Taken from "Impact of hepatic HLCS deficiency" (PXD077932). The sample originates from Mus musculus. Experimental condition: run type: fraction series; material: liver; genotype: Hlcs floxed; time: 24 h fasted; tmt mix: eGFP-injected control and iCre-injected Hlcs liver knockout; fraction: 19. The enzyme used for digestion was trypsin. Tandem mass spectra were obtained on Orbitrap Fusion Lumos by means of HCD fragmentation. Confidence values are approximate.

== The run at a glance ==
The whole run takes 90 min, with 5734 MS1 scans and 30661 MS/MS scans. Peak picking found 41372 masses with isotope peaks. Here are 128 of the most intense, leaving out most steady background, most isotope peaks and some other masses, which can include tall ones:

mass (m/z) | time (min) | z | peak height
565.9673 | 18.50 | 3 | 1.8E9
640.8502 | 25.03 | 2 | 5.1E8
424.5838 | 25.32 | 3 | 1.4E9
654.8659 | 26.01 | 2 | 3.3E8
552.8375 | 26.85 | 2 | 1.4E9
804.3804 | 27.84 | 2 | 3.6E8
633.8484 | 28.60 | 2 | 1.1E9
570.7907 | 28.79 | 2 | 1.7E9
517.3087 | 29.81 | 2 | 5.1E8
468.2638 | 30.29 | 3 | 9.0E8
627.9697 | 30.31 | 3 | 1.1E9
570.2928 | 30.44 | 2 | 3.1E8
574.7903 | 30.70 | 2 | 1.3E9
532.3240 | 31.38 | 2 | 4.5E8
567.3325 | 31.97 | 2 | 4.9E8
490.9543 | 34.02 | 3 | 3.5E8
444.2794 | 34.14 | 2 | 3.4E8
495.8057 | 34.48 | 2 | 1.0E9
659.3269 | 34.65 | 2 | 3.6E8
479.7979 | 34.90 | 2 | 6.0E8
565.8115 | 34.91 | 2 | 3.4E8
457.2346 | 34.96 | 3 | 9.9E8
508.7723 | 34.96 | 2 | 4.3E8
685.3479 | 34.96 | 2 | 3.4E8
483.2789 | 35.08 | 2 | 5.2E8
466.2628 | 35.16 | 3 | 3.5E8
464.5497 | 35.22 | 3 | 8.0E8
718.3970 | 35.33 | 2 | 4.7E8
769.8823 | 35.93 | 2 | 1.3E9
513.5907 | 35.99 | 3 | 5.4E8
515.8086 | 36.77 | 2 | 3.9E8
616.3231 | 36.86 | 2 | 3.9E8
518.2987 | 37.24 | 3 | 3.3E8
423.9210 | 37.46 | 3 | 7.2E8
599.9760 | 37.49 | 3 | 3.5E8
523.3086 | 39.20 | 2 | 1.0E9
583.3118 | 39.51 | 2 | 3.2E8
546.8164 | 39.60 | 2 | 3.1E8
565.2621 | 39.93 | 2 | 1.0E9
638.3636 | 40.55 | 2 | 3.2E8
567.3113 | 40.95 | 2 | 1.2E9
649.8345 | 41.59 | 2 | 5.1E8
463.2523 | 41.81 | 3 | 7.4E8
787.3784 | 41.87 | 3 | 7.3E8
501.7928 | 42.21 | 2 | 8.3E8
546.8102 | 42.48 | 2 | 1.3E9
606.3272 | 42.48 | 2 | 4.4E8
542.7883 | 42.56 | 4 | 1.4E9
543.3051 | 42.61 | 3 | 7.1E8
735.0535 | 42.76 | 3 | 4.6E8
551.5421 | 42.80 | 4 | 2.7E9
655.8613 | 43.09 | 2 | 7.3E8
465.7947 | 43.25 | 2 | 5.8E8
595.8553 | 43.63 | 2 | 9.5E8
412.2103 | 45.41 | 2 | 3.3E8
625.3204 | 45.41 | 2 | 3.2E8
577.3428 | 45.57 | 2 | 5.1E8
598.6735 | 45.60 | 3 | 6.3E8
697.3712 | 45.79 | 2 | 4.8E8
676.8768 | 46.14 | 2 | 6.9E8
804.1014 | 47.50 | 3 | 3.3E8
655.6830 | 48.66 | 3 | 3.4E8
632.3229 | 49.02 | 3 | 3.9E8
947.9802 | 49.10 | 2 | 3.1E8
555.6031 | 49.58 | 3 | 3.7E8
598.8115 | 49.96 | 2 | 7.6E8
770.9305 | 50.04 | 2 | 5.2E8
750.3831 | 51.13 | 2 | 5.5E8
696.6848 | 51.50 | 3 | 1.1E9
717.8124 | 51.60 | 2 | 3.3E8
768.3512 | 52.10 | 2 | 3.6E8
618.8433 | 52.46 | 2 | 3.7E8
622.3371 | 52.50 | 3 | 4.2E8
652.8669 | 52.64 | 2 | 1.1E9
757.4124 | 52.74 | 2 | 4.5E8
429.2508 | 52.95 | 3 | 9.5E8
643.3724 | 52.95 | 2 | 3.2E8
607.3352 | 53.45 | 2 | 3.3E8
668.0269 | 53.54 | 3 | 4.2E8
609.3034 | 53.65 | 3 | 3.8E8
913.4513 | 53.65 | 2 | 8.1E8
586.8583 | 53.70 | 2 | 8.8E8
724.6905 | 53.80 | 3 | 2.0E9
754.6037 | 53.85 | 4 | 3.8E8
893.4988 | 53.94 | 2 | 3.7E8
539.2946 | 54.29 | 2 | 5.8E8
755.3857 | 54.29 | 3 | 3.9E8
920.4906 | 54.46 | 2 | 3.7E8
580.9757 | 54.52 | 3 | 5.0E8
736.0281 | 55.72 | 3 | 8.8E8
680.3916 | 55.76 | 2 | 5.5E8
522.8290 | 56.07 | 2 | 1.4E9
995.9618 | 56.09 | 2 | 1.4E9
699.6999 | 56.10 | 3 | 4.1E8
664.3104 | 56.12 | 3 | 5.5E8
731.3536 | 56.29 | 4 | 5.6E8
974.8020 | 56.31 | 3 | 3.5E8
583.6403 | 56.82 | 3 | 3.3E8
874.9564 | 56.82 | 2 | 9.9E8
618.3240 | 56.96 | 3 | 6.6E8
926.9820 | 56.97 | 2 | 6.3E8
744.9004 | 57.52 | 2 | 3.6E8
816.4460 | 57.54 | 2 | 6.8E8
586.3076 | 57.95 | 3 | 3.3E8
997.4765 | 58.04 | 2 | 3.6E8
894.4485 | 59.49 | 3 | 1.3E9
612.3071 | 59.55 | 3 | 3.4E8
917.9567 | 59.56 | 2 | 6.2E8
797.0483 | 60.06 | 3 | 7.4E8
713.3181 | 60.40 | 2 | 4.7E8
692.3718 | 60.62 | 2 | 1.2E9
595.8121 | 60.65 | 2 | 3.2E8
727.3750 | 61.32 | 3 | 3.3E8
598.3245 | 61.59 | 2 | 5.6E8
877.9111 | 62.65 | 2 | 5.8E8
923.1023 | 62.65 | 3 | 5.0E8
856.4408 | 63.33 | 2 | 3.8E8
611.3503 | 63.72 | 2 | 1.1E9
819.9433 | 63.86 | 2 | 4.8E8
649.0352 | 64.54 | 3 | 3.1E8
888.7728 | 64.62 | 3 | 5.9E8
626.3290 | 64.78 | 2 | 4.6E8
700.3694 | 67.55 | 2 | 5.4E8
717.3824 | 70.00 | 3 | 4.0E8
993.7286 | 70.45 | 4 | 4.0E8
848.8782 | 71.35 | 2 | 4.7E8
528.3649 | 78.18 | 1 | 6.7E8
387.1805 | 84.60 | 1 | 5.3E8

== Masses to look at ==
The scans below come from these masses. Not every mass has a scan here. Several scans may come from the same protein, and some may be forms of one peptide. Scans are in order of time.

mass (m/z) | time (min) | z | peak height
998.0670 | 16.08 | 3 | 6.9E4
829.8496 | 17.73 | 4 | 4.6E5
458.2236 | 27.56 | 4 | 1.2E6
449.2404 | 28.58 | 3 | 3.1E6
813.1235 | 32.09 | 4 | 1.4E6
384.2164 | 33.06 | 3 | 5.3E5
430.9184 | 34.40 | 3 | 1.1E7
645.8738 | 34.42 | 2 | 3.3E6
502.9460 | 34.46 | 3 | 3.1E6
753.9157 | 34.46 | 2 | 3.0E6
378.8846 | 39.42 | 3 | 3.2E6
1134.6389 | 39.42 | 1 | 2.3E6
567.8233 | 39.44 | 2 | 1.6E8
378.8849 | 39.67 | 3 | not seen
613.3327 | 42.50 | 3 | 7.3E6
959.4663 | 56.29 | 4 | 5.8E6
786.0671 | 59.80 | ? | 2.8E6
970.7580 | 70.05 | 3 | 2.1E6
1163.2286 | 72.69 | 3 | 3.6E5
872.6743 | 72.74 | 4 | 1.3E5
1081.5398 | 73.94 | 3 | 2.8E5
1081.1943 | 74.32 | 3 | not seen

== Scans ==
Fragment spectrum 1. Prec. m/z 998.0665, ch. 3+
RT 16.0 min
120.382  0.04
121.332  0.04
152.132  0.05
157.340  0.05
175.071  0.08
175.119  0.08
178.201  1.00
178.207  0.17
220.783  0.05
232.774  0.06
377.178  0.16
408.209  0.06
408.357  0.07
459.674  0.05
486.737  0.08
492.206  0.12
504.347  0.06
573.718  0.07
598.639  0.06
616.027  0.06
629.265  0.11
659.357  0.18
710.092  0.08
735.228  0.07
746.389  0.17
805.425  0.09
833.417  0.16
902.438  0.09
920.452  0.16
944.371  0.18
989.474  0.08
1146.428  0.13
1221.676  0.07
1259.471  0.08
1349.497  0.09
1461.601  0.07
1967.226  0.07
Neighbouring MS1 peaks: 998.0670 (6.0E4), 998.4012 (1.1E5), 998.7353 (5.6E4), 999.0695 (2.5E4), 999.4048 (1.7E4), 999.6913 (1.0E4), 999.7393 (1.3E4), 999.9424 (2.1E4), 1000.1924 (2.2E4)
Annotation:
- y1+ +R, 175.119
- y3+ +SD, 377.178
- y4+ +D, 492.206
- y5+ +H, 629.265
- y8+ +GEE, 944.371
- y10+ +SD, 1146.428
- y10++, 573.718
- b4+, 659.357
- b5+ +S, 746.389
- b6+ +S, 833.417
- b7+ +S, 920.452
- b7-H2O+, 902.438
- b8-H2O+, 989.474
- a6+, 805.425
Potential peptides:
1) [TMT6plex]-VTNDSSSSSSSSSSDSDSDGEEHDSDR | 0.90
Source protein: NADH:ubiquinone oxidoreductase core subunit V3 (Ndufv3, Q3U422)

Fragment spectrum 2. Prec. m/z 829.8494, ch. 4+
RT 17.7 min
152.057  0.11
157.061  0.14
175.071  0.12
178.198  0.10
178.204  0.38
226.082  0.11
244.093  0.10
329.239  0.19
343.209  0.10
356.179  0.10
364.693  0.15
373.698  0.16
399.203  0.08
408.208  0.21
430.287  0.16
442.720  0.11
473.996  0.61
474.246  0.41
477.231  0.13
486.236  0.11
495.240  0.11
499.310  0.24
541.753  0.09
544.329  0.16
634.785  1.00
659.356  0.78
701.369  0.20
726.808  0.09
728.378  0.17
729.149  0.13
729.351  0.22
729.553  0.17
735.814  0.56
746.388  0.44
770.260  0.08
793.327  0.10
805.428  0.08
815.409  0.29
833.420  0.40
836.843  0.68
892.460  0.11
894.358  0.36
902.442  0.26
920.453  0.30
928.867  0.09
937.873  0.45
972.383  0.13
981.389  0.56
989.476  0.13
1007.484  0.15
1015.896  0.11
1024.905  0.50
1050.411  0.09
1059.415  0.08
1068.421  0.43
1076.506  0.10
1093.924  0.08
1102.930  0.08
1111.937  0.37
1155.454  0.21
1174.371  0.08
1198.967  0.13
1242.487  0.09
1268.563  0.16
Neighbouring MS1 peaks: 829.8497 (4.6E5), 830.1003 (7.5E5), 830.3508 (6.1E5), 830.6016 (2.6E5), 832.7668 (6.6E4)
Relative to scan 1, the neutral mass is about 324.19 Da heavier. The peaks in common include scan 1's b4+, b5+, b6+ and b7+. Shifted by that mass, divided by the ion's charge: that scan's y1+ to 499.310 (y4+ here), y3+ to 701.369 (y6+ here), y10++ to 735.814 (y13++ here).
Annotation:
- y3+ +APR, 343.209
- y4+ +R, 499.310
- y6+ +SD, 701.369
- y8++ +HD, 477.231
- y9++ +E, 541.753
- y11++ +GE, 634.785
- y13++ +SD, 735.814
- y14++ +D, 793.327
- y15++ +S, 836.843
- y16++ +D, 894.358
- y17++ +S, 937.873
- y18++ +S, 981.389
- y19++ +S, 1024.905
- y20++ +S, 1068.421
- y21++ +S, 1111.937
- y22++ +S, 1155.454
- y23++ +S, 1198.967
- y24++ +S, 1242.487
- b1+ +[TMT6plex]-V, 329.239
- b2+ +T, 430.287
- b3+ +N, 544.329
- b4+ +D, 659.356
- b5+ +S, 746.388
- b6+ +S, 833.420
- b7+ +S, 920.453
- b8+ +S, 1007.484
- y13-H2O++, 726.808
- y17-H2O++, 928.867
- y18-H2O++, 972.383
- y19-H2O++, 1015.896
- y20-H2O++, 1059.415
- y21-H2O++, 1102.930
- b5-H2O+, 728.378
- b6-H2O+, 815.409
- b7-H2O+, 902.442
- b8-H2O+, 989.476
- b9-H2O+, 1076.506
- a6+, 805.428
- a7+, 892.460
- internal-SS-H2O, 157.061
- internal-SS, 175.071
Potential peptides:
1) [TMT6plex]-VTNDSSSSSSSSSSDSDSDGEEHDSDRAPR | 0.99
Source protein: NADH:ubiquinone oxidoreductase core subunit V3 (Ndufv3, Q3U422)

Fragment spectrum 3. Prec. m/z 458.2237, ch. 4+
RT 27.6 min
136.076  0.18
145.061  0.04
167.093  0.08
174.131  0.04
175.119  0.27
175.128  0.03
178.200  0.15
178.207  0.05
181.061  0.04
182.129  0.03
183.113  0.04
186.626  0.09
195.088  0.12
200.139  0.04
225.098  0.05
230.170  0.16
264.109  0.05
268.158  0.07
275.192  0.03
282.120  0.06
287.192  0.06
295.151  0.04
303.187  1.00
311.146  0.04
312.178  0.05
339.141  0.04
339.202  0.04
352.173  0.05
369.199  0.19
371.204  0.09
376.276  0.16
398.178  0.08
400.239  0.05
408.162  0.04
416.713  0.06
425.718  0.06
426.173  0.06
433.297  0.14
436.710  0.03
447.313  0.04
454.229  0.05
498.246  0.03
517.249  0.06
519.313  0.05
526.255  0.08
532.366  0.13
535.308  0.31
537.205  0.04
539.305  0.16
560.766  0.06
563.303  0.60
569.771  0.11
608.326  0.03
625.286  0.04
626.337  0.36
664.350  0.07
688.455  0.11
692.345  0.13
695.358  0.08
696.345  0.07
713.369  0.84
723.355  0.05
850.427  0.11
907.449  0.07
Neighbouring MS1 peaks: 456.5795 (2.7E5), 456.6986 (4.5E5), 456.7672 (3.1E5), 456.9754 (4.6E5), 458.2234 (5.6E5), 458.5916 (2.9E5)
Annotation:
- y1+ +R, 175.119
- y2+ +H, 312.178
- y3+ +G, 369.199
- y5+ +GL, 539.305
- y6+ +S, 626.337
- y7+ +S, 713.369
- y8+ +H, 850.427
- y8++, 425.718
- y9+ +G, 907.449
- y9++, 454.229
- y11++ +GS, 526.255
- y12++ +S, 569.771
- b1+ +[TMT6plex]-G, 287.192
- b2+ +P[Oxidation], 400.239
- b3+ +Y, 563.303
- b4+ +E, 692.345
- y2-NH3+, 295.151
- y3-NH3+, 352.173
- y6-H2O+, 608.326
- y7-H2O+, 695.358
- y7-NH3+, 696.345
- y8-H2O++, 416.713
- y11-H2O++, 517.249
- y12-H2O++, 560.766
- y13-H2O++, 625.286
- a3+, 535.308
- a4+, 664.350
- internal-SG, 145.061
- internal-GH-CO, 167.093
- internal-GH, 195.088
- internal-HS, 225.098
- internal-SGH-H2O, 264.109
- internal-SGH, 282.120
- internal-GSGH, 339.141
- immonium Y, 136.076
- whole tag, 230.170
Potential peptides:
1) [TMT6plex]-GP[Oxidation]YESGSGHSSGLGHR | 0.70
Source protein: Hornerin (HRNR, Q86YZ3, Homo sapiens), a common contaminant, if the peptide is right

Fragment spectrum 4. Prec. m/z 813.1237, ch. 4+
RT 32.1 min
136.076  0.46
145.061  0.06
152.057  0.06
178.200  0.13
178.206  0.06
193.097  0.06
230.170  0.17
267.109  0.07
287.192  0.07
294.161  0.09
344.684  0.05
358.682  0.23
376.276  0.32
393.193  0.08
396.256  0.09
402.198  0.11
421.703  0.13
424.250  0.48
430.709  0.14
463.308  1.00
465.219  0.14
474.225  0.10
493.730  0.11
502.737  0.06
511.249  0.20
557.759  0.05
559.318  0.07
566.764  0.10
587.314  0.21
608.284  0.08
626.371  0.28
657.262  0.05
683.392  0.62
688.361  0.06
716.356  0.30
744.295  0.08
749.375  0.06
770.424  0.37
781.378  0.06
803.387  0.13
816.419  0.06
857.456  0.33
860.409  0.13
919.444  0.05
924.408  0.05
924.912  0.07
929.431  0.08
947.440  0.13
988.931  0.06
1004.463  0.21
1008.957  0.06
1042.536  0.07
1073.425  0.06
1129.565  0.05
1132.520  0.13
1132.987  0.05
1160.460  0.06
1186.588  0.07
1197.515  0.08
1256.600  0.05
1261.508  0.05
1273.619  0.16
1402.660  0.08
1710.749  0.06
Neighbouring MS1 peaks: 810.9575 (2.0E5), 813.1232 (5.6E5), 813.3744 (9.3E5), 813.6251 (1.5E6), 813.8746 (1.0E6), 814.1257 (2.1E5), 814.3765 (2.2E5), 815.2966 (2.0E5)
Annotation:
- y1+ +K[TMT6plex], 376.276
- y2+ +S, 463.308
- y3+ +Y, 626.371
- y4+ +G, 683.392
- y5+ +S, 770.424
- y6+ +S, 857.456
- y8+ +GQ, 1042.536
- y9+ +S, 1129.565
- y10+ +G, 1186.588
- y11+ +S, 1273.619
- y12+ +E, 1402.660
- y18++, 1008.957
- b1+ +[TMT6plex]-G, 287.192
- b2+ +H, 424.250
- b3+ +Y, 587.314
- b3++, 294.161
- b4+ +E, 716.356
- b4++, 358.682
- b5+ +S, 803.387
- b5++, 402.198
- b6+ +G, 860.409
- b6++, 430.709
- b7+ +S, 947.440
- b7++, 474.225
- b8+ +G, 1004.463
- b8++, 502.737
- b9+ +Q, 1132.520
- b9++, 566.764
- b15+, 1710.749
- b16++ +H, 924.408
- b17++ +E, 988.931
- b21++, 1132.987
- y11-NH3+, 1256.600
- b5-H2O++, 393.193
- b6-H2O++, 421.703
- b7-H2O+, 929.431
- b7-H2O++, 465.219
- b8-H2O++, 493.730
- b9-H2O++, 557.759
- b10-H2O++, 608.284
- a2+, 396.256
- a3+, 559.318
- a4+, 688.361
- a7+, 919.444
- internal-SG, 145.061
- internal-Q[Deamidated]H, 267.109
- immonium Y, 136.076
- whole tag, 230.170
- b16++ M+1, 924.912
Potential peptides:
1) [TMT6plex]-GHYESGSGQTSGFGQ[Deamidated]HESGSGQSSGYSK[TMT6plex] | 0.90
Source protein: Hornerin (HRNR, Q86YZ3, Homo sapiens), a common contaminant

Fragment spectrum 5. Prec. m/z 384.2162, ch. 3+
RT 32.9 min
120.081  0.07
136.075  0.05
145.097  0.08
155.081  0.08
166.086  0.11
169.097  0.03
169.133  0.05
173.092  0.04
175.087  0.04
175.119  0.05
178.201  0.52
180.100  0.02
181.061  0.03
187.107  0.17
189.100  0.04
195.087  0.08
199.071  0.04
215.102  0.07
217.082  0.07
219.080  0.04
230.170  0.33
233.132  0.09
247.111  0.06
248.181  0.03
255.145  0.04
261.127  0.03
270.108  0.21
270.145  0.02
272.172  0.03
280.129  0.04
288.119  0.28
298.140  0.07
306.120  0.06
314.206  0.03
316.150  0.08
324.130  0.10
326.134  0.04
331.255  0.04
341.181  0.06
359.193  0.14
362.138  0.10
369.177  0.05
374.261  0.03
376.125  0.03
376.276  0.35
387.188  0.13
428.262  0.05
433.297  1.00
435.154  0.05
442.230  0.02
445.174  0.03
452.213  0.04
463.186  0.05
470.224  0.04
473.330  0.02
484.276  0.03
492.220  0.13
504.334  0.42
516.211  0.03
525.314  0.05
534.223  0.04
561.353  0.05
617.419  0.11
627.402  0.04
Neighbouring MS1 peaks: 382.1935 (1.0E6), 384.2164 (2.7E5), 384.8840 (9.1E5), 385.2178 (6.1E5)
Annotation:
- y1+ +K[TMT6plex], 376.276
- y2+ +G, 433.297
- y3+ +A, 504.334
- y4+ +I, 617.419
- b2+ +AT, 173.092
- b3+ +D, 288.119
- b4+ +V, 387.188
- b5+ +M[Oxidation], 534.223
- b2-H2O+, 155.081
- b3-H2O+, 270.108
- b4-H2O+, 369.177
- b5-CH4SO+, 470.224
- b5-H2O+, 516.211
- a2+, 145.097
- a4+, 359.193
- internal-DV-CO, 187.107
- internal-TD-H2O, 199.071
- internal-DV, 215.102
- internal-TD, 217.082
- internal-M[Oxidation]I-CO, 233.132
- internal-VM[Oxidation], 247.111
- internal-M[Oxidation]I, 261.127
- internal-TDV-H2O, 298.140
- internal-TDV, 316.150
- internal-DVM[Oxidation], 362.138
- internal-TDVM[Oxidation], 463.186
- whole tag, 230.170
Potential peptides:
1) ATDVM[Oxidation]IAGK[TMT6plex] | 0.99
Source protein: Adenosylhomocysteinase (Ahcy, P50247)

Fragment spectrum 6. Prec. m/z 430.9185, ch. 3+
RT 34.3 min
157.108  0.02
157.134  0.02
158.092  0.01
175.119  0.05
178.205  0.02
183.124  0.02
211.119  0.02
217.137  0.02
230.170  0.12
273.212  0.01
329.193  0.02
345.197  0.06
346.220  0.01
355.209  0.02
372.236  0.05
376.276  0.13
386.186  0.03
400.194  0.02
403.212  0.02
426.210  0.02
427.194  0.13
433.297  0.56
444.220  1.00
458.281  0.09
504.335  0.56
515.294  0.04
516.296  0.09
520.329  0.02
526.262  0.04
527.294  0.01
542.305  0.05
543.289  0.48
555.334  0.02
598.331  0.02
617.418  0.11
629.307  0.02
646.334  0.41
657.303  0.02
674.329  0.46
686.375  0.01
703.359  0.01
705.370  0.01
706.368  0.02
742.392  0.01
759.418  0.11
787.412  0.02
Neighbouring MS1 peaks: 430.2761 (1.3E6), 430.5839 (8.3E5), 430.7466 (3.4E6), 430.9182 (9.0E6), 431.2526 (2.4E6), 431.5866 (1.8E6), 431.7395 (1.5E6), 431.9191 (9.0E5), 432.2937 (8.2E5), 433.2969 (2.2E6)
Compared with scan 5, this peptide measures about 140.11 Da heavier. Recurring here: that scan's y1+, y2+, y3+ and y4+. Moved by the same mass: scan 5's b5+ to 674.329 (b6+ here).
Annotation:
- y1+ +K[TMT6plex], 376.276
- y2+ +G, 433.297
- y3+ +A, 504.335
- y4+ +I, 617.418
- b3+ +RAT, 329.193
- b4+ +D, 444.220
- b5+ +V, 543.289
- b6+ +M, 674.329
- b7+ +I, 787.412
- b2-NH3+, 211.119
- b4-H2O+, 426.210
- b4-NH3+, 427.194
- b5-NH3+, 526.262
- b6-NH3+, 657.303
- a5+, 515.294
- a6+, 646.334
- a7+, 759.418
- whole tag, 230.170
Potential peptides:
1) RATDVMIAGK[TMT6plex] | 0.99
Source protein: Adenosylhomocysteinase (Ahcy, P50247)

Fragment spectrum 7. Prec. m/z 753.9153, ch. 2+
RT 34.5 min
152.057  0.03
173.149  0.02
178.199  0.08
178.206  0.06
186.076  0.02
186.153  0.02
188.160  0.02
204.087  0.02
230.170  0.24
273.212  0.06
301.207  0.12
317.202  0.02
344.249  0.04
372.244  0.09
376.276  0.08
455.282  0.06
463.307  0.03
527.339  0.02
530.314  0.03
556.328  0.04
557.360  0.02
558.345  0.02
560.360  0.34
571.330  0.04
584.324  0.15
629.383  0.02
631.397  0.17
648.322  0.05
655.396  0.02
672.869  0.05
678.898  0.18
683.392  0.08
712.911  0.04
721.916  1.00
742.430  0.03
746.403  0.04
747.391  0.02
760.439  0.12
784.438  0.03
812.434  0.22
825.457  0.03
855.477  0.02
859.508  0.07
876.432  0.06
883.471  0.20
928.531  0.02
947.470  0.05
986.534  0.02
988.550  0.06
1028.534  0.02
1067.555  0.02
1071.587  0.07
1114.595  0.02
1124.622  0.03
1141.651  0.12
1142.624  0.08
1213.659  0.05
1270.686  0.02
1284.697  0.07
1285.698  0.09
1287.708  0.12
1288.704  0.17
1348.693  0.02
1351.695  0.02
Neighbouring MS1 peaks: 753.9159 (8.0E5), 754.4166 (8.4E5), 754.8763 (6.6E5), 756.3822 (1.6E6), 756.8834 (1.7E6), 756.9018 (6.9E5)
Annotation:
- y1+ +K[TMT6plex], 376.276
- y2+ +S, 463.307
- y3+ +P, 560.360
- y4+ +A, 631.397
- y5+ +E, 760.439
- y6+ +V, 859.508
- y7+ +E, 988.550
- b1+ +[TMT6plex]-A, 301.207
- b2+ +A, 372.244
- b4+ +M[Oxidation]E, 648.322
- b5+ +V, 747.391
- b6+ +E, 876.432
- b7+ +A, 947.470
- y5-H2O+, 742.430
- y8-CH4SO+, 1071.587
- y9-CH4SO+, 1142.624
- b3-CH4SO+, 455.282
- b4-CH4SO+, 584.324
- b5-CH4SO+, 683.392
- b6-CH4SO+, 812.434
- b7-CH4SO+, 883.471
- b9-CH4SO+, 1067.555
- a1+, 273.212
- a2+, 344.249
- parent-CH4SO++, 721.916
- whole tag, 230.170
Potential peptides:
1) [TMT6plex]-AAM[Oxidation]EVEAPSK[TMT6plex] | 0.99
Source protein: Uncharacterized protein C11orf98 homolog (Q9D937)

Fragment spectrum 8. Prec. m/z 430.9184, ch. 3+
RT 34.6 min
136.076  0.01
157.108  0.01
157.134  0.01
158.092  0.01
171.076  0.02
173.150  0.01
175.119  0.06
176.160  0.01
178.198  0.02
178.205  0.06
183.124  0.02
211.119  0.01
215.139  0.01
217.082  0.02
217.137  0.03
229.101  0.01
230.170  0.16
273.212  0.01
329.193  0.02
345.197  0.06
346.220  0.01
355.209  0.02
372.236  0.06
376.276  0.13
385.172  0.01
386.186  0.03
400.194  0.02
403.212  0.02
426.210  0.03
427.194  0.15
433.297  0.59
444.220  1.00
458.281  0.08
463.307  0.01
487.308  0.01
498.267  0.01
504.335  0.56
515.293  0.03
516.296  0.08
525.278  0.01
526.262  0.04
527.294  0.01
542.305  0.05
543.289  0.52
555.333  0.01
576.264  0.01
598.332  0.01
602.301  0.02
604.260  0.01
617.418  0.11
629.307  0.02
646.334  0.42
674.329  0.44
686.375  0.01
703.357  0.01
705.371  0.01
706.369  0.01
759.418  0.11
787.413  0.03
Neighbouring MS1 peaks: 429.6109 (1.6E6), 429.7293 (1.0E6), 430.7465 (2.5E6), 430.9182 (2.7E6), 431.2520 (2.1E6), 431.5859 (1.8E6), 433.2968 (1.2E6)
The same precursor as scan 6 and at about the same time. Recurring here: scan 6's b4+, b5+, b6+, b7+, y1+, y2+, y3+ and y4+.
Annotation:
- y1+ +K[TMT6plex], 376.276
- y2+ +G, 433.297
- y3+ +A, 504.335
- y4+ +I, 617.418
- b3+ +RAT, 329.193
- b4+ +D, 444.220
- b5+ +V, 543.289
- b6+ +M, 674.329
- b7+ +I, 787.413
- y3-NH3+, 487.308
- b2-NH3+, 211.119
- b4-H2O+, 426.210
- b4-NH3+, 427.194
- b5-H2O+, 525.278
- b5-NH3+, 526.262
- a5+, 515.293
- a6+, 646.334
- a7+, 759.418
- internal-TD, 217.082
- whole tag, 230.170
Potential peptides:
1) RATDVMIAGK[TMT6plex] | 0.99
Source protein: Adenosylhomocysteinase (Ahcy, P50247)

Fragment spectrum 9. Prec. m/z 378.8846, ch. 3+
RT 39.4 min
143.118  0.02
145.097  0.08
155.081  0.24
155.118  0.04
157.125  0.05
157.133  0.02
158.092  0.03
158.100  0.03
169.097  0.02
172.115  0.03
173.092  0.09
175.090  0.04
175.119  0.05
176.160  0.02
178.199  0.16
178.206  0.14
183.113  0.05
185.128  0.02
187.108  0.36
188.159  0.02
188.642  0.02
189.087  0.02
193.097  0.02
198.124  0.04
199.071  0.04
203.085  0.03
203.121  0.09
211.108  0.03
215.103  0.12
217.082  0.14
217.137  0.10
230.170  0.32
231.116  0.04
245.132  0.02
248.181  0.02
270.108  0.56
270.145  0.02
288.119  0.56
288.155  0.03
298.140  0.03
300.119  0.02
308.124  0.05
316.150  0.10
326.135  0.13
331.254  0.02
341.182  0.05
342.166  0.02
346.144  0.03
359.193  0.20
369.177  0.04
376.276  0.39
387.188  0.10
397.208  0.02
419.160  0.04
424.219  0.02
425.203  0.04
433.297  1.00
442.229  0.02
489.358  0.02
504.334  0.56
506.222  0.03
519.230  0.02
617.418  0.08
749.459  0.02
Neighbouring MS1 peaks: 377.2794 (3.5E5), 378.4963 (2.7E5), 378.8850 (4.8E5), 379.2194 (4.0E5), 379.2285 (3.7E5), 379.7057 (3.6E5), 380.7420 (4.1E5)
Relative to scan 5, this peptide measures about 15.99 Da lighter. Shared peaks include that scan's b2+, b3+, b4+, y1+, y2+, y3+ and y4+.
Annotation:
- y1+ +K[TMT6plex], 376.276
- y1++, 188.642
- y2+ +G, 433.297
- y3+ +A, 504.334
- y4+ +I, 617.418
- b2+ +AT, 173.092
- b3+ +D, 288.119
- b4+ +V, 387.188
- b2-H2O+, 155.081
- b3-H2O+, 270.108
- b4-H2O+, 369.177
- a2+, 145.097
- a4+, 359.193
- internal-IA-CO, 157.133
- internal-IA, 185.128
- internal-DV-CO, 187.108
- internal-TD-CO, 189.087
- internal-TD-H2O, 199.071
- internal-VM-CO, 203.121
- internal-DV, 215.103
- internal-TD, 217.082
- internal-MI-CO, 217.137
- internal-VM, 231.116
- internal-MI, 245.132
- internal-TDV-H2O, 298.140
- internal-TDV, 316.150
- internal-DVM, 346.144
- whole tag, 230.170
Potential peptides:
1) ATDVMIAGK[TMT6plex] | 0.99
Source protein: Adenosylhomocysteinase (Ahcy, P50247)

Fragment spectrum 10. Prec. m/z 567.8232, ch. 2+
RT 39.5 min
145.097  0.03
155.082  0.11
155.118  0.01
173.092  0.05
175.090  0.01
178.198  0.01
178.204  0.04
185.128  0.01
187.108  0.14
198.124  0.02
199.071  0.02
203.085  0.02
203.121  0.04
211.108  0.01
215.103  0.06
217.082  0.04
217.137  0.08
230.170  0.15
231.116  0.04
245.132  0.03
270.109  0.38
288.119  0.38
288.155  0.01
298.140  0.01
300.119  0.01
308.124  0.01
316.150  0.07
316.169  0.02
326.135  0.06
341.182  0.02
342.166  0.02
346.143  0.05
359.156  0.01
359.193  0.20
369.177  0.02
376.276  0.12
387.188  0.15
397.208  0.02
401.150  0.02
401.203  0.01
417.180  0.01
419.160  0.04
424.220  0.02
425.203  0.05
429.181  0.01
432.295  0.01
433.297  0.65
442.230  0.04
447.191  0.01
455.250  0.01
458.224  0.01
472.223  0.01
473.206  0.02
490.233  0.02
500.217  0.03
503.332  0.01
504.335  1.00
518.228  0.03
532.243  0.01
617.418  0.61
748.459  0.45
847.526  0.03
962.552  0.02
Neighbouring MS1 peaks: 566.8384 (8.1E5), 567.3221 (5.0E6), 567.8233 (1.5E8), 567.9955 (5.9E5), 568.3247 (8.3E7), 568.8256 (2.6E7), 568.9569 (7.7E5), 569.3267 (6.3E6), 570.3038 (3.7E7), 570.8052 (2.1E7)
Same neutral mass as scan 9, in a different charge state and at about the same time. Shared peaks include scan 9's b2+, b3+, b4+, y1+, y2+, y3+ and y4+.
Annotation:
- y1+ +K[TMT6plex], 376.276
- y2+ +G, 433.297
- y3+ +A, 504.335
- y4+ +I, 617.418
- y5+ +M, 748.459
- y6+ +V, 847.526
- y7+ +D, 962.552
- b2+ +AT, 173.092
- b3+ +D, 288.119
- b4+ +V, 387.188
- b5+ +M, 518.228
- b2-H2O+, 155.082
- b3-H2O+, 270.109
- b4-H2O+, 369.177
- b5-H2O+, 500.217
- a2+, 145.097
- a4+, 359.193
- a5+, 490.233
- internal-IA, 185.128
- internal-DV-CO, 187.108
- internal-TD-H2O, 199.071
- internal-VM-CO, 203.121
- internal-DV, 215.103
- internal-TD, 217.082
- internal-MI-CO, 217.137
- internal-VM, 231.116
- internal-MI, 245.132
- internal-TDV-H2O, 298.140
- internal-TDV, 316.150
- internal-MIA, 316.169
- internal-DVM, 346.143
- internal-TDVM, 447.191
- whole tag, 230.170
Potential peptides:
1) ATDVMIAGK[TMT6plex] | 0.99
Source protein: Adenosylhomocysteinase (Ahcy, P50247)

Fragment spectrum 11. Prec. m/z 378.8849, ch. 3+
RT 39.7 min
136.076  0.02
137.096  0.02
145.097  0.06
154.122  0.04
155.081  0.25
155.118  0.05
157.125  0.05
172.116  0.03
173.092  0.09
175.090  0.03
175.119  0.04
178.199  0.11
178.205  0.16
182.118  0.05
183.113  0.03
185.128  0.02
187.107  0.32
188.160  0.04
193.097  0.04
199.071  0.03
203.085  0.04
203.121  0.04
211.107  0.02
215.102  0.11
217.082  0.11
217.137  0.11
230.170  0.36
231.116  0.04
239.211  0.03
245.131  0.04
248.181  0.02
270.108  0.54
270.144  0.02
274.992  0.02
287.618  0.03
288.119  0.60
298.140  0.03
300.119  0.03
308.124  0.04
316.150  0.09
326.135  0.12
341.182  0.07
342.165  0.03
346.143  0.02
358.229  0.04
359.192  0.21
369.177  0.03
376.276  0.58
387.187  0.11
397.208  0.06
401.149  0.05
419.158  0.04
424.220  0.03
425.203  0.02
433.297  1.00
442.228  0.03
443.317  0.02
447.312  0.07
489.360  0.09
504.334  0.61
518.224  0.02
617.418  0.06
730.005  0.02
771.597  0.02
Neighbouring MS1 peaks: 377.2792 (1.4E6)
Same precursor as scan 9 and at about the same time. The peaks in common include that scan's b2+, b3+, b4+, y1+, y2+, y3+ and y4+.
Annotation:
- y1+ +K[TMT6plex], 376.276
- y2+ +G, 433.297
- y3+ +A, 504.334
- y4+ +I, 617.418
- b2+ +AT, 173.092
- b3+ +D, 288.119
- b4+ +V, 387.187
- b5+ +M, 518.224
- b2-H2O+, 155.081
- b3-H2O+, 270.108
- b4-H2O+, 369.177
- a2+, 145.097
- a4+, 359.192
- internal-IA, 185.128
- internal-DV-CO, 187.107
- internal-TD-H2O, 199.071
- internal-VM-CO, 203.121
- internal-DV, 215.102
- internal-TD, 217.082
- internal-MI-CO, 217.137
- internal-VM, 231.116
- internal-MI, 245.131
- internal-TDV-H2O, 298.140
- internal-TDV, 316.150
- internal-DVM, 346.143
- whole tag, 230.170
Potential peptides:
1) ATDVMIAGK[TMT6plex] | 0.99
Source protein: Adenosylhomocysteinase (Ahcy, P50247)

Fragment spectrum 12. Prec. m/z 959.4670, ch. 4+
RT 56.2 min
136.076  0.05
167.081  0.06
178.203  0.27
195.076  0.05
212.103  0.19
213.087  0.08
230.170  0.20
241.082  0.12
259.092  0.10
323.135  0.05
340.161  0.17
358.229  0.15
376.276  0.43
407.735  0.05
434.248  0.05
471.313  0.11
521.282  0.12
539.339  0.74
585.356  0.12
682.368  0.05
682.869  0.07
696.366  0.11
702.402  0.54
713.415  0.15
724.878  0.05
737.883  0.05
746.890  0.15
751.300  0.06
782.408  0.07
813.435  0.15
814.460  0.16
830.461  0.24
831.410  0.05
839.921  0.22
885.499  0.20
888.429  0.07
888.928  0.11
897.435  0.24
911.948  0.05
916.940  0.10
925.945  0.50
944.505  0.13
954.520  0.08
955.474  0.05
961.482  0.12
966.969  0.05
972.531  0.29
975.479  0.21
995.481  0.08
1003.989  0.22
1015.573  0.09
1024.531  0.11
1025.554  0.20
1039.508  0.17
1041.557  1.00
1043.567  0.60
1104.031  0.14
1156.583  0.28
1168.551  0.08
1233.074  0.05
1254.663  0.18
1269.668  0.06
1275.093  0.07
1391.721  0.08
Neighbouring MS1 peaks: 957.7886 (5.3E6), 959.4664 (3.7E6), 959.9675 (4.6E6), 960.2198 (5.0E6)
Annotation:
- y1+ +K[TMT6plex], 376.276
- y2+ +Y, 539.339
- y3+ +Y, 702.402
- y4+ +Q, 830.461
- y5+ +N, 944.505
- y6+ +P, 1041.557
- y6++, 521.282
- y7+ +D, 1156.583
- y8+ +L, 1269.668
- b1+ +[TMT6plex]-Q, 358.229
- b2+ +L, 471.313
- b3+ +N, 585.356
- b4+ +Q, 713.415
- b5+ +T, 814.460
- b6+ +A, 885.499
- b7+ +S, 972.531
- b8+ +A, 1043.567
- b10+ +PN, 1254.663
- b11+ +H, 1391.721
- b11++, 696.366
- b12++ +T, 746.890
- b13++ +A, 782.408
- b14++ +D, 839.921
- b15++ +N[Deamidated], 897.435
- b16++ +G, 925.945
- b17++ +V, 975.479
- b18++ +G, 1003.989
- b19++ +A, 1039.508
- b20++ +E, 1104.031
- b21++ +E, 1168.551
- b22++ +E, 1233.074
- y4-NH3+, 813.435
- y6-NH3+, 1024.531
- b7-H2O+, 954.520
- b8-H2O+, 1025.554
- b12-H2O++, 737.883
- b14-NH3++, 831.410
- b15-H2O++, 888.429
- b15-NH3++, 888.928
- b16-H2O++, 916.940
- b17-NH3++, 966.969
- b18-NH3++, 995.481
- b23-NH3++, 1275.093
- a8+, 1015.573
- internal-PN, 212.103
- internal-DP, 213.087
- internal-EE-H2O, 241.082
- internal-EE, 259.092
- internal-PNQ, 340.161
- immonium Y, 136.076
- whole tag, 230.170
Potential peptides:
1) [TMT6plex]-QLNQTASAPNHTADN[Deamidated]GVGAEEETLDPNQYYK[TMT6plex] | 0.98
Source protein: Lysine--tRNA ligase (Kars1, Q99MN1)

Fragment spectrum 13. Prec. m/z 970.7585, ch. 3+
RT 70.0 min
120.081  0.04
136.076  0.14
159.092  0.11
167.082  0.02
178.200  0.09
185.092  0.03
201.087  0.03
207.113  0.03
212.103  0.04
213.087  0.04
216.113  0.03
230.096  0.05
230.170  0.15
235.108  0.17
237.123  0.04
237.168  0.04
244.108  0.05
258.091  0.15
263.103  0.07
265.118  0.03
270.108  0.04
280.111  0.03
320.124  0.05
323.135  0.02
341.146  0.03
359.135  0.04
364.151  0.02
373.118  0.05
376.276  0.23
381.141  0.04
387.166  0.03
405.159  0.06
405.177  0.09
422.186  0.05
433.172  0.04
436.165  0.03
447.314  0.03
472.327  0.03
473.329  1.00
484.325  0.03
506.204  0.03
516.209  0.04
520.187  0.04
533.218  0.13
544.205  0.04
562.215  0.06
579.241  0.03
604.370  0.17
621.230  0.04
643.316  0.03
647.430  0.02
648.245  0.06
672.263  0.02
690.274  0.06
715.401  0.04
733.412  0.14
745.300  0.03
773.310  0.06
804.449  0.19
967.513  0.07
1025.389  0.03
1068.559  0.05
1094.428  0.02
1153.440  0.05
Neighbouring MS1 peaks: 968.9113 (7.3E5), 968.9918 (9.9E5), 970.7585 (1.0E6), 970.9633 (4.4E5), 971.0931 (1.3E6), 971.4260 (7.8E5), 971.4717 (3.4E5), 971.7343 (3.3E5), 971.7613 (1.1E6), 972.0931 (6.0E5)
Annotation:
- y1+ +K[TMT6plex], 376.276
- y2+ +P, 473.329
- y2++, 237.168
- y3+ +M, 604.370
- y4+ +E, 733.412
- y5+ +A, 804.449
- y6+ +Y, 967.513
- y7+ +T, 1068.559
- b2+ +DF, 263.103
- b3+ +G, 320.124
- b4+ +W, 506.204
- b5+ +D, 621.230
- b8+ +PC[Carbamidomethyl]F, 1025.389
- b9+ +Q, 1153.440
- y4-H2O+, 715.401
- a2+, 235.108
- internal-DP-CO, 185.092
- internal-AE, 201.087
- internal-DP, 213.087
- internal-GW-CO, 216.113
- internal-PC[Carbamidomethyl]-CO, 230.096
- internal-TY-CO, 237.123
- internal-GW, 244.108
- internal-PC[Carbamidomethyl], 258.091
- internal-TY, 265.118
- internal-PDG, 270.108
- internal-QPD, 341.146
- internal-GWD, 359.135
- internal-YAE, 364.151
- internal-DPC[Carbamidomethyl], 373.118
- internal-PC[Carbamidomethyl]F, 405.159
- internal-PDGY, 433.172
- internal-C[Carbamidomethyl]FQ, 436.165
- internal-DPC[Carbamidomethyl]F, 520.187
- internal-PC[Carbamidomethyl]FQ, 533.218
- internal-PDGYE, 562.215
- internal-PDGYEQ, 690.274
- internal-PC[Carbamidomethyl]FQPD, 745.300
- immonium F, 120.081
- immonium Y, 136.076
- immonium W, 159.092
- whole tag, 230.170
Potential peptides:
1) DFGWDPC[Carbamidomethyl]FQPDGYEQTYAEMPK[TMT6plex] | 0.99
Source protein: Inosine triphosphate pyrophosphatase (Itpa, Q9D892)

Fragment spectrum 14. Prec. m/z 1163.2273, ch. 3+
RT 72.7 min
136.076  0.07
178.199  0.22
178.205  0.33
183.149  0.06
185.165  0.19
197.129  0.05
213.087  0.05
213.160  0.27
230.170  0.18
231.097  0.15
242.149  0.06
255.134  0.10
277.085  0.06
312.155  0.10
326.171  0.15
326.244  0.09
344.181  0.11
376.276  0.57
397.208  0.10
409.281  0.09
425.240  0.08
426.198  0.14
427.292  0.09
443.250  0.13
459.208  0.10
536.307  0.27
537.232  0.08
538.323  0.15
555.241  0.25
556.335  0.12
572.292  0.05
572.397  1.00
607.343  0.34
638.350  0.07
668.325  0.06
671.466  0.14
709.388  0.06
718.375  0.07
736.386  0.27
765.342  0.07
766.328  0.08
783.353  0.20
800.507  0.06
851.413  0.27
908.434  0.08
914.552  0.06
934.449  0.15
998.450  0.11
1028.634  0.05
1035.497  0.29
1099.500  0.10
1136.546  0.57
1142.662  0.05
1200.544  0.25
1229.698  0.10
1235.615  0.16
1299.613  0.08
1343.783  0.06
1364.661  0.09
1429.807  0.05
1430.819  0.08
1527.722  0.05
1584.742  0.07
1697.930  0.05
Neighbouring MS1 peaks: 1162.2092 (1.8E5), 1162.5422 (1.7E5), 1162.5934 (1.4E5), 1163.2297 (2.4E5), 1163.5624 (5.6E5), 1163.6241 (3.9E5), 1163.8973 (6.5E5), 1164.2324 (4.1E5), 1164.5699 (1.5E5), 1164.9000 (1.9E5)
Annotation:
- y1+ +K[TMT6plex], 376.276
- y2+ +C[Carbamidomethyl], 536.307
- y3+ +A, 607.343
- y4+ +E, 736.386
- y5+ +D, 851.413
- y6+ +M[Oxidation], 998.450
- y7+ +T, 1099.500
- y8+ +T, 1200.544
- y9+ +V, 1299.613
- y4-H2O+, 718.375
- y6-CH4SO+, 934.449
- y7-CH4SO+, 1035.497
- y8-CH4SO+, 1136.546
- y9-CH4SO+, 1235.615
- y10-CH4SO+, 1364.661
- y11-CH4SO+, 1527.722
- y12-CH4SO+, 1584.742
- internal-IDP, 326.171
- internal-TEI, 344.181
- internal-TEID, 459.208
- immonium Y, 136.076
- whole tag, 230.170
Potential peptides:
1) [TMT6plex]-ITEIDPINALQAAMEGYEVTTM[Oxidation]DEAC[Carbamidomethyl]K[TMT6plex] | 0.90
Source protein: Adenosylhomocysteinase (Ahcy, P50247)

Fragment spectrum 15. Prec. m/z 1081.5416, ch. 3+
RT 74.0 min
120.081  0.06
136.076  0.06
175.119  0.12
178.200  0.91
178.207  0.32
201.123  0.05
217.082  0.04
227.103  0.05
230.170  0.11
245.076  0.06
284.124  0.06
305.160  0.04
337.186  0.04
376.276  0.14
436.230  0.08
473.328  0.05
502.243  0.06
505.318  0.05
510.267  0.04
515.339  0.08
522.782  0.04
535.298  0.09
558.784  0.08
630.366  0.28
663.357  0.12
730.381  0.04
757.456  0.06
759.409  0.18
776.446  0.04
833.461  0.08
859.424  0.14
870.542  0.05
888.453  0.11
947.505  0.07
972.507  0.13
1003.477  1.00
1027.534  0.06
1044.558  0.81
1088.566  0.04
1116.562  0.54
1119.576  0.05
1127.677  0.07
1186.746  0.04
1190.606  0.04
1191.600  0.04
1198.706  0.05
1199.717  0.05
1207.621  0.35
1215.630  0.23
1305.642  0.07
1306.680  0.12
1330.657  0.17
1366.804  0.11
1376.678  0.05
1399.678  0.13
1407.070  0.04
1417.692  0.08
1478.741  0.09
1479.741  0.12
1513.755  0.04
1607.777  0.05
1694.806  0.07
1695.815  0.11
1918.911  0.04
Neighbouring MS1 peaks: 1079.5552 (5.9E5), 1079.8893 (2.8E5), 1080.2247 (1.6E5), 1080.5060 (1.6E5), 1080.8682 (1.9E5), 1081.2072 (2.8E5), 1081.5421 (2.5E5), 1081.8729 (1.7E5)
Annotation:
- y1+ +K[TMT6plex], 376.276
- y2+ +E, 505.318
- b4+, 730.381
- b5+ +E, 859.424
- b6+ +L, 972.507
- b7+ +F, 1119.576
- b8+ +A, 1190.606
- b9+ +D, 1305.642
- b10+ +A, 1376.678
- y17-H2O+, 1918.911
- immonium F, 120.081
- whole tag, 230.170
- b8+ M+1, 1191.600
Potential peptides:
1) [TMT6plex]-EELEELFADAPSLGAEAGDTDM[Oxidation]SIEK[TMT6plex] picked at isotope +1 | 0.90
Source protein: Spectrin beta chain, erythrocytic (Sptb, P15508)

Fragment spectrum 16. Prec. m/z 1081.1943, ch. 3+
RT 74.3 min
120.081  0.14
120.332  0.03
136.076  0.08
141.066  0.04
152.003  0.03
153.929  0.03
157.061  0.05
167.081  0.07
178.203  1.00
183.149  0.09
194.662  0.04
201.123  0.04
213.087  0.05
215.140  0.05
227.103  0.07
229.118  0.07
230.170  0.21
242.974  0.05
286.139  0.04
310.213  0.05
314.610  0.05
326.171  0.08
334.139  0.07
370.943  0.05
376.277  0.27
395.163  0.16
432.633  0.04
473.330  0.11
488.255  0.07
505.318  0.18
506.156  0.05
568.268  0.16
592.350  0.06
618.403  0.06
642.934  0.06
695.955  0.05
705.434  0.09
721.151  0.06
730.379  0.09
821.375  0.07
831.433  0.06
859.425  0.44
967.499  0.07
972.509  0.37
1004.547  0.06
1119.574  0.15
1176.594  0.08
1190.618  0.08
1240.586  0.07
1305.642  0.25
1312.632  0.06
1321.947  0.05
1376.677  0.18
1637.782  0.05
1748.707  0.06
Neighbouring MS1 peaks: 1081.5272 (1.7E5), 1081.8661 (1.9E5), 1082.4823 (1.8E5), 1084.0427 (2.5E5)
Annotation:
- y1+ +K[TMT6plex], 376.277
- y2+ +E, 505.318
- y3+ +I, 618.403
- y4+ +S, 705.434
- y6+ +DM[Oxidation], 967.499
- y9+ +GDT, 1240.586
- b2+ +[TMT6plex]-EE, 488.255
- b4+ +LE, 730.379
- b5+ +E, 859.425
- b6+ +L, 972.509
- b7+ +F, 1119.574
- b8+ +A, 1190.618
- b9+ +D, 1305.642
- b10+ +A, 1376.677
- y7-CH4SO+, 1004.547
- y9-CH4SO+, 1176.594
- a5+, 831.433
- internal-SL, 201.123
- internal-FAD, 334.139
- immonium F, 120.081
- whole tag, 230.170
Potential peptides:
1) [TMT6plex]-EELEELFADAPSLGAEAGDTDM[Oxidation]SIEK[TMT6plex] | 0.99
Source protein: Spectrin beta chain, erythrocytic (Sptb, P15508)

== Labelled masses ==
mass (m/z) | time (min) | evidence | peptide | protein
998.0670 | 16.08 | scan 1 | [TMT6plex]-VTNDSSSSSSSSSSDSDSDGEEHDSDR | Ndufv3
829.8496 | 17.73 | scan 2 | [TMT6plex]-VTNDSSSSSSSSSSDSDSDGEEHDSDRAPR | Ndufv3
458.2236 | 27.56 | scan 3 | [TMT6plex]-GP[Oxidation]YESGSGHSSGLGHR (uncertain) | HRNR of Homo sapiens, a contaminant, if the peptide is right
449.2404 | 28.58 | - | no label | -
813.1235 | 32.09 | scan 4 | [TMT6plex]-GHYESGSGQTSGFGQ[Deamidated]HESGSGQSSGYSK[TMT6plex] | HRNR of Homo sapiens, a contaminant
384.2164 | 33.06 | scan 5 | ATDVM[Oxidation]IAGK[TMT6plex] | Ahcy
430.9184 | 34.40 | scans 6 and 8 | RATDVMIAGK[TMT6plex] | Ahcy
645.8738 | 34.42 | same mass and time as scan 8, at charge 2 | RATDVMIAGK[TMT6plex] | Ahcy
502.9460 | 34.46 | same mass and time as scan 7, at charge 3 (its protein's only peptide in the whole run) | [TMT6plex]-AAM[Oxidation]EVEAPSK[TMT6plex] | Uncharacterized protein C11orf98 homolog (Q9D937) (rests on one peptide)
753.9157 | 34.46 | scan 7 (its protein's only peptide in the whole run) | [TMT6plex]-AAM[Oxidation]EVEAPSK[TMT6plex] | Uncharacterized protein C11orf98 homolog (Q9D937) (rests on one peptide)
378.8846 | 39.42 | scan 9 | ATDVMIAGK[TMT6plex] | Ahcy
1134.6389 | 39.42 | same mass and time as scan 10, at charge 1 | ATDVMIAGK[TMT6plex] | Ahcy
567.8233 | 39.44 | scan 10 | ATDVMIAGK[TMT6plex] | Ahcy
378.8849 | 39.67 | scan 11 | ATDVMIAGK[TMT6plex] | Ahcy
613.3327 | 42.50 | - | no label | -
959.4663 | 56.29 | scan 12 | [TMT6plex]-QLNQTASAPNHTADN[Deamidated]GVGAEEETLDPNQYYK[TMT6plex] | Kars1
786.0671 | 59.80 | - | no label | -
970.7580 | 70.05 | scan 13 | DFGWDPC[Carbamidomethyl]FQPDGYEQTYAEMPK[TMT6plex] | Itpa
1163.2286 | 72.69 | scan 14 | [TMT6plex]-ITEIDPINALQAAMEGYEVTTM[Oxidation]DEAC[Carbamidomethyl]K[TMT6plex] | Ahcy
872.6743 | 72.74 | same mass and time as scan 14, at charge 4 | [TMT6plex]-ITEIDPINALQAAMEGYEVTTM[Oxidation]DEAC[Carbamidomethyl]K[TMT6plex] | Ahcy
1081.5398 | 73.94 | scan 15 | [TMT6plex]-EELEELFADAPSLGAEAGDTDM[Oxidation]SIEK[TMT6plex] picked at isotope +1 | Sptb
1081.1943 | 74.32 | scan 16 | [TMT6plex]-EELEELFADAPSLGAEAGDTDM[Oxidation]SIEK[TMT6plex] | Sptb

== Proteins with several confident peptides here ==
- Scans 1 and 2: 2 peptides of NADH:ubiquinone oxidoreductase core subunit V3 (Ndufv3, Q3U422). These scans cover residues 148-177 of its 468 residues.
- Scans 5, 6, 8, 9, 10, 11 and 14: 3 peptides of Adenosylhomocysteinase (Ahcy, P50247). These scans cover residues 205-214 and 241-267 of its 432 residues.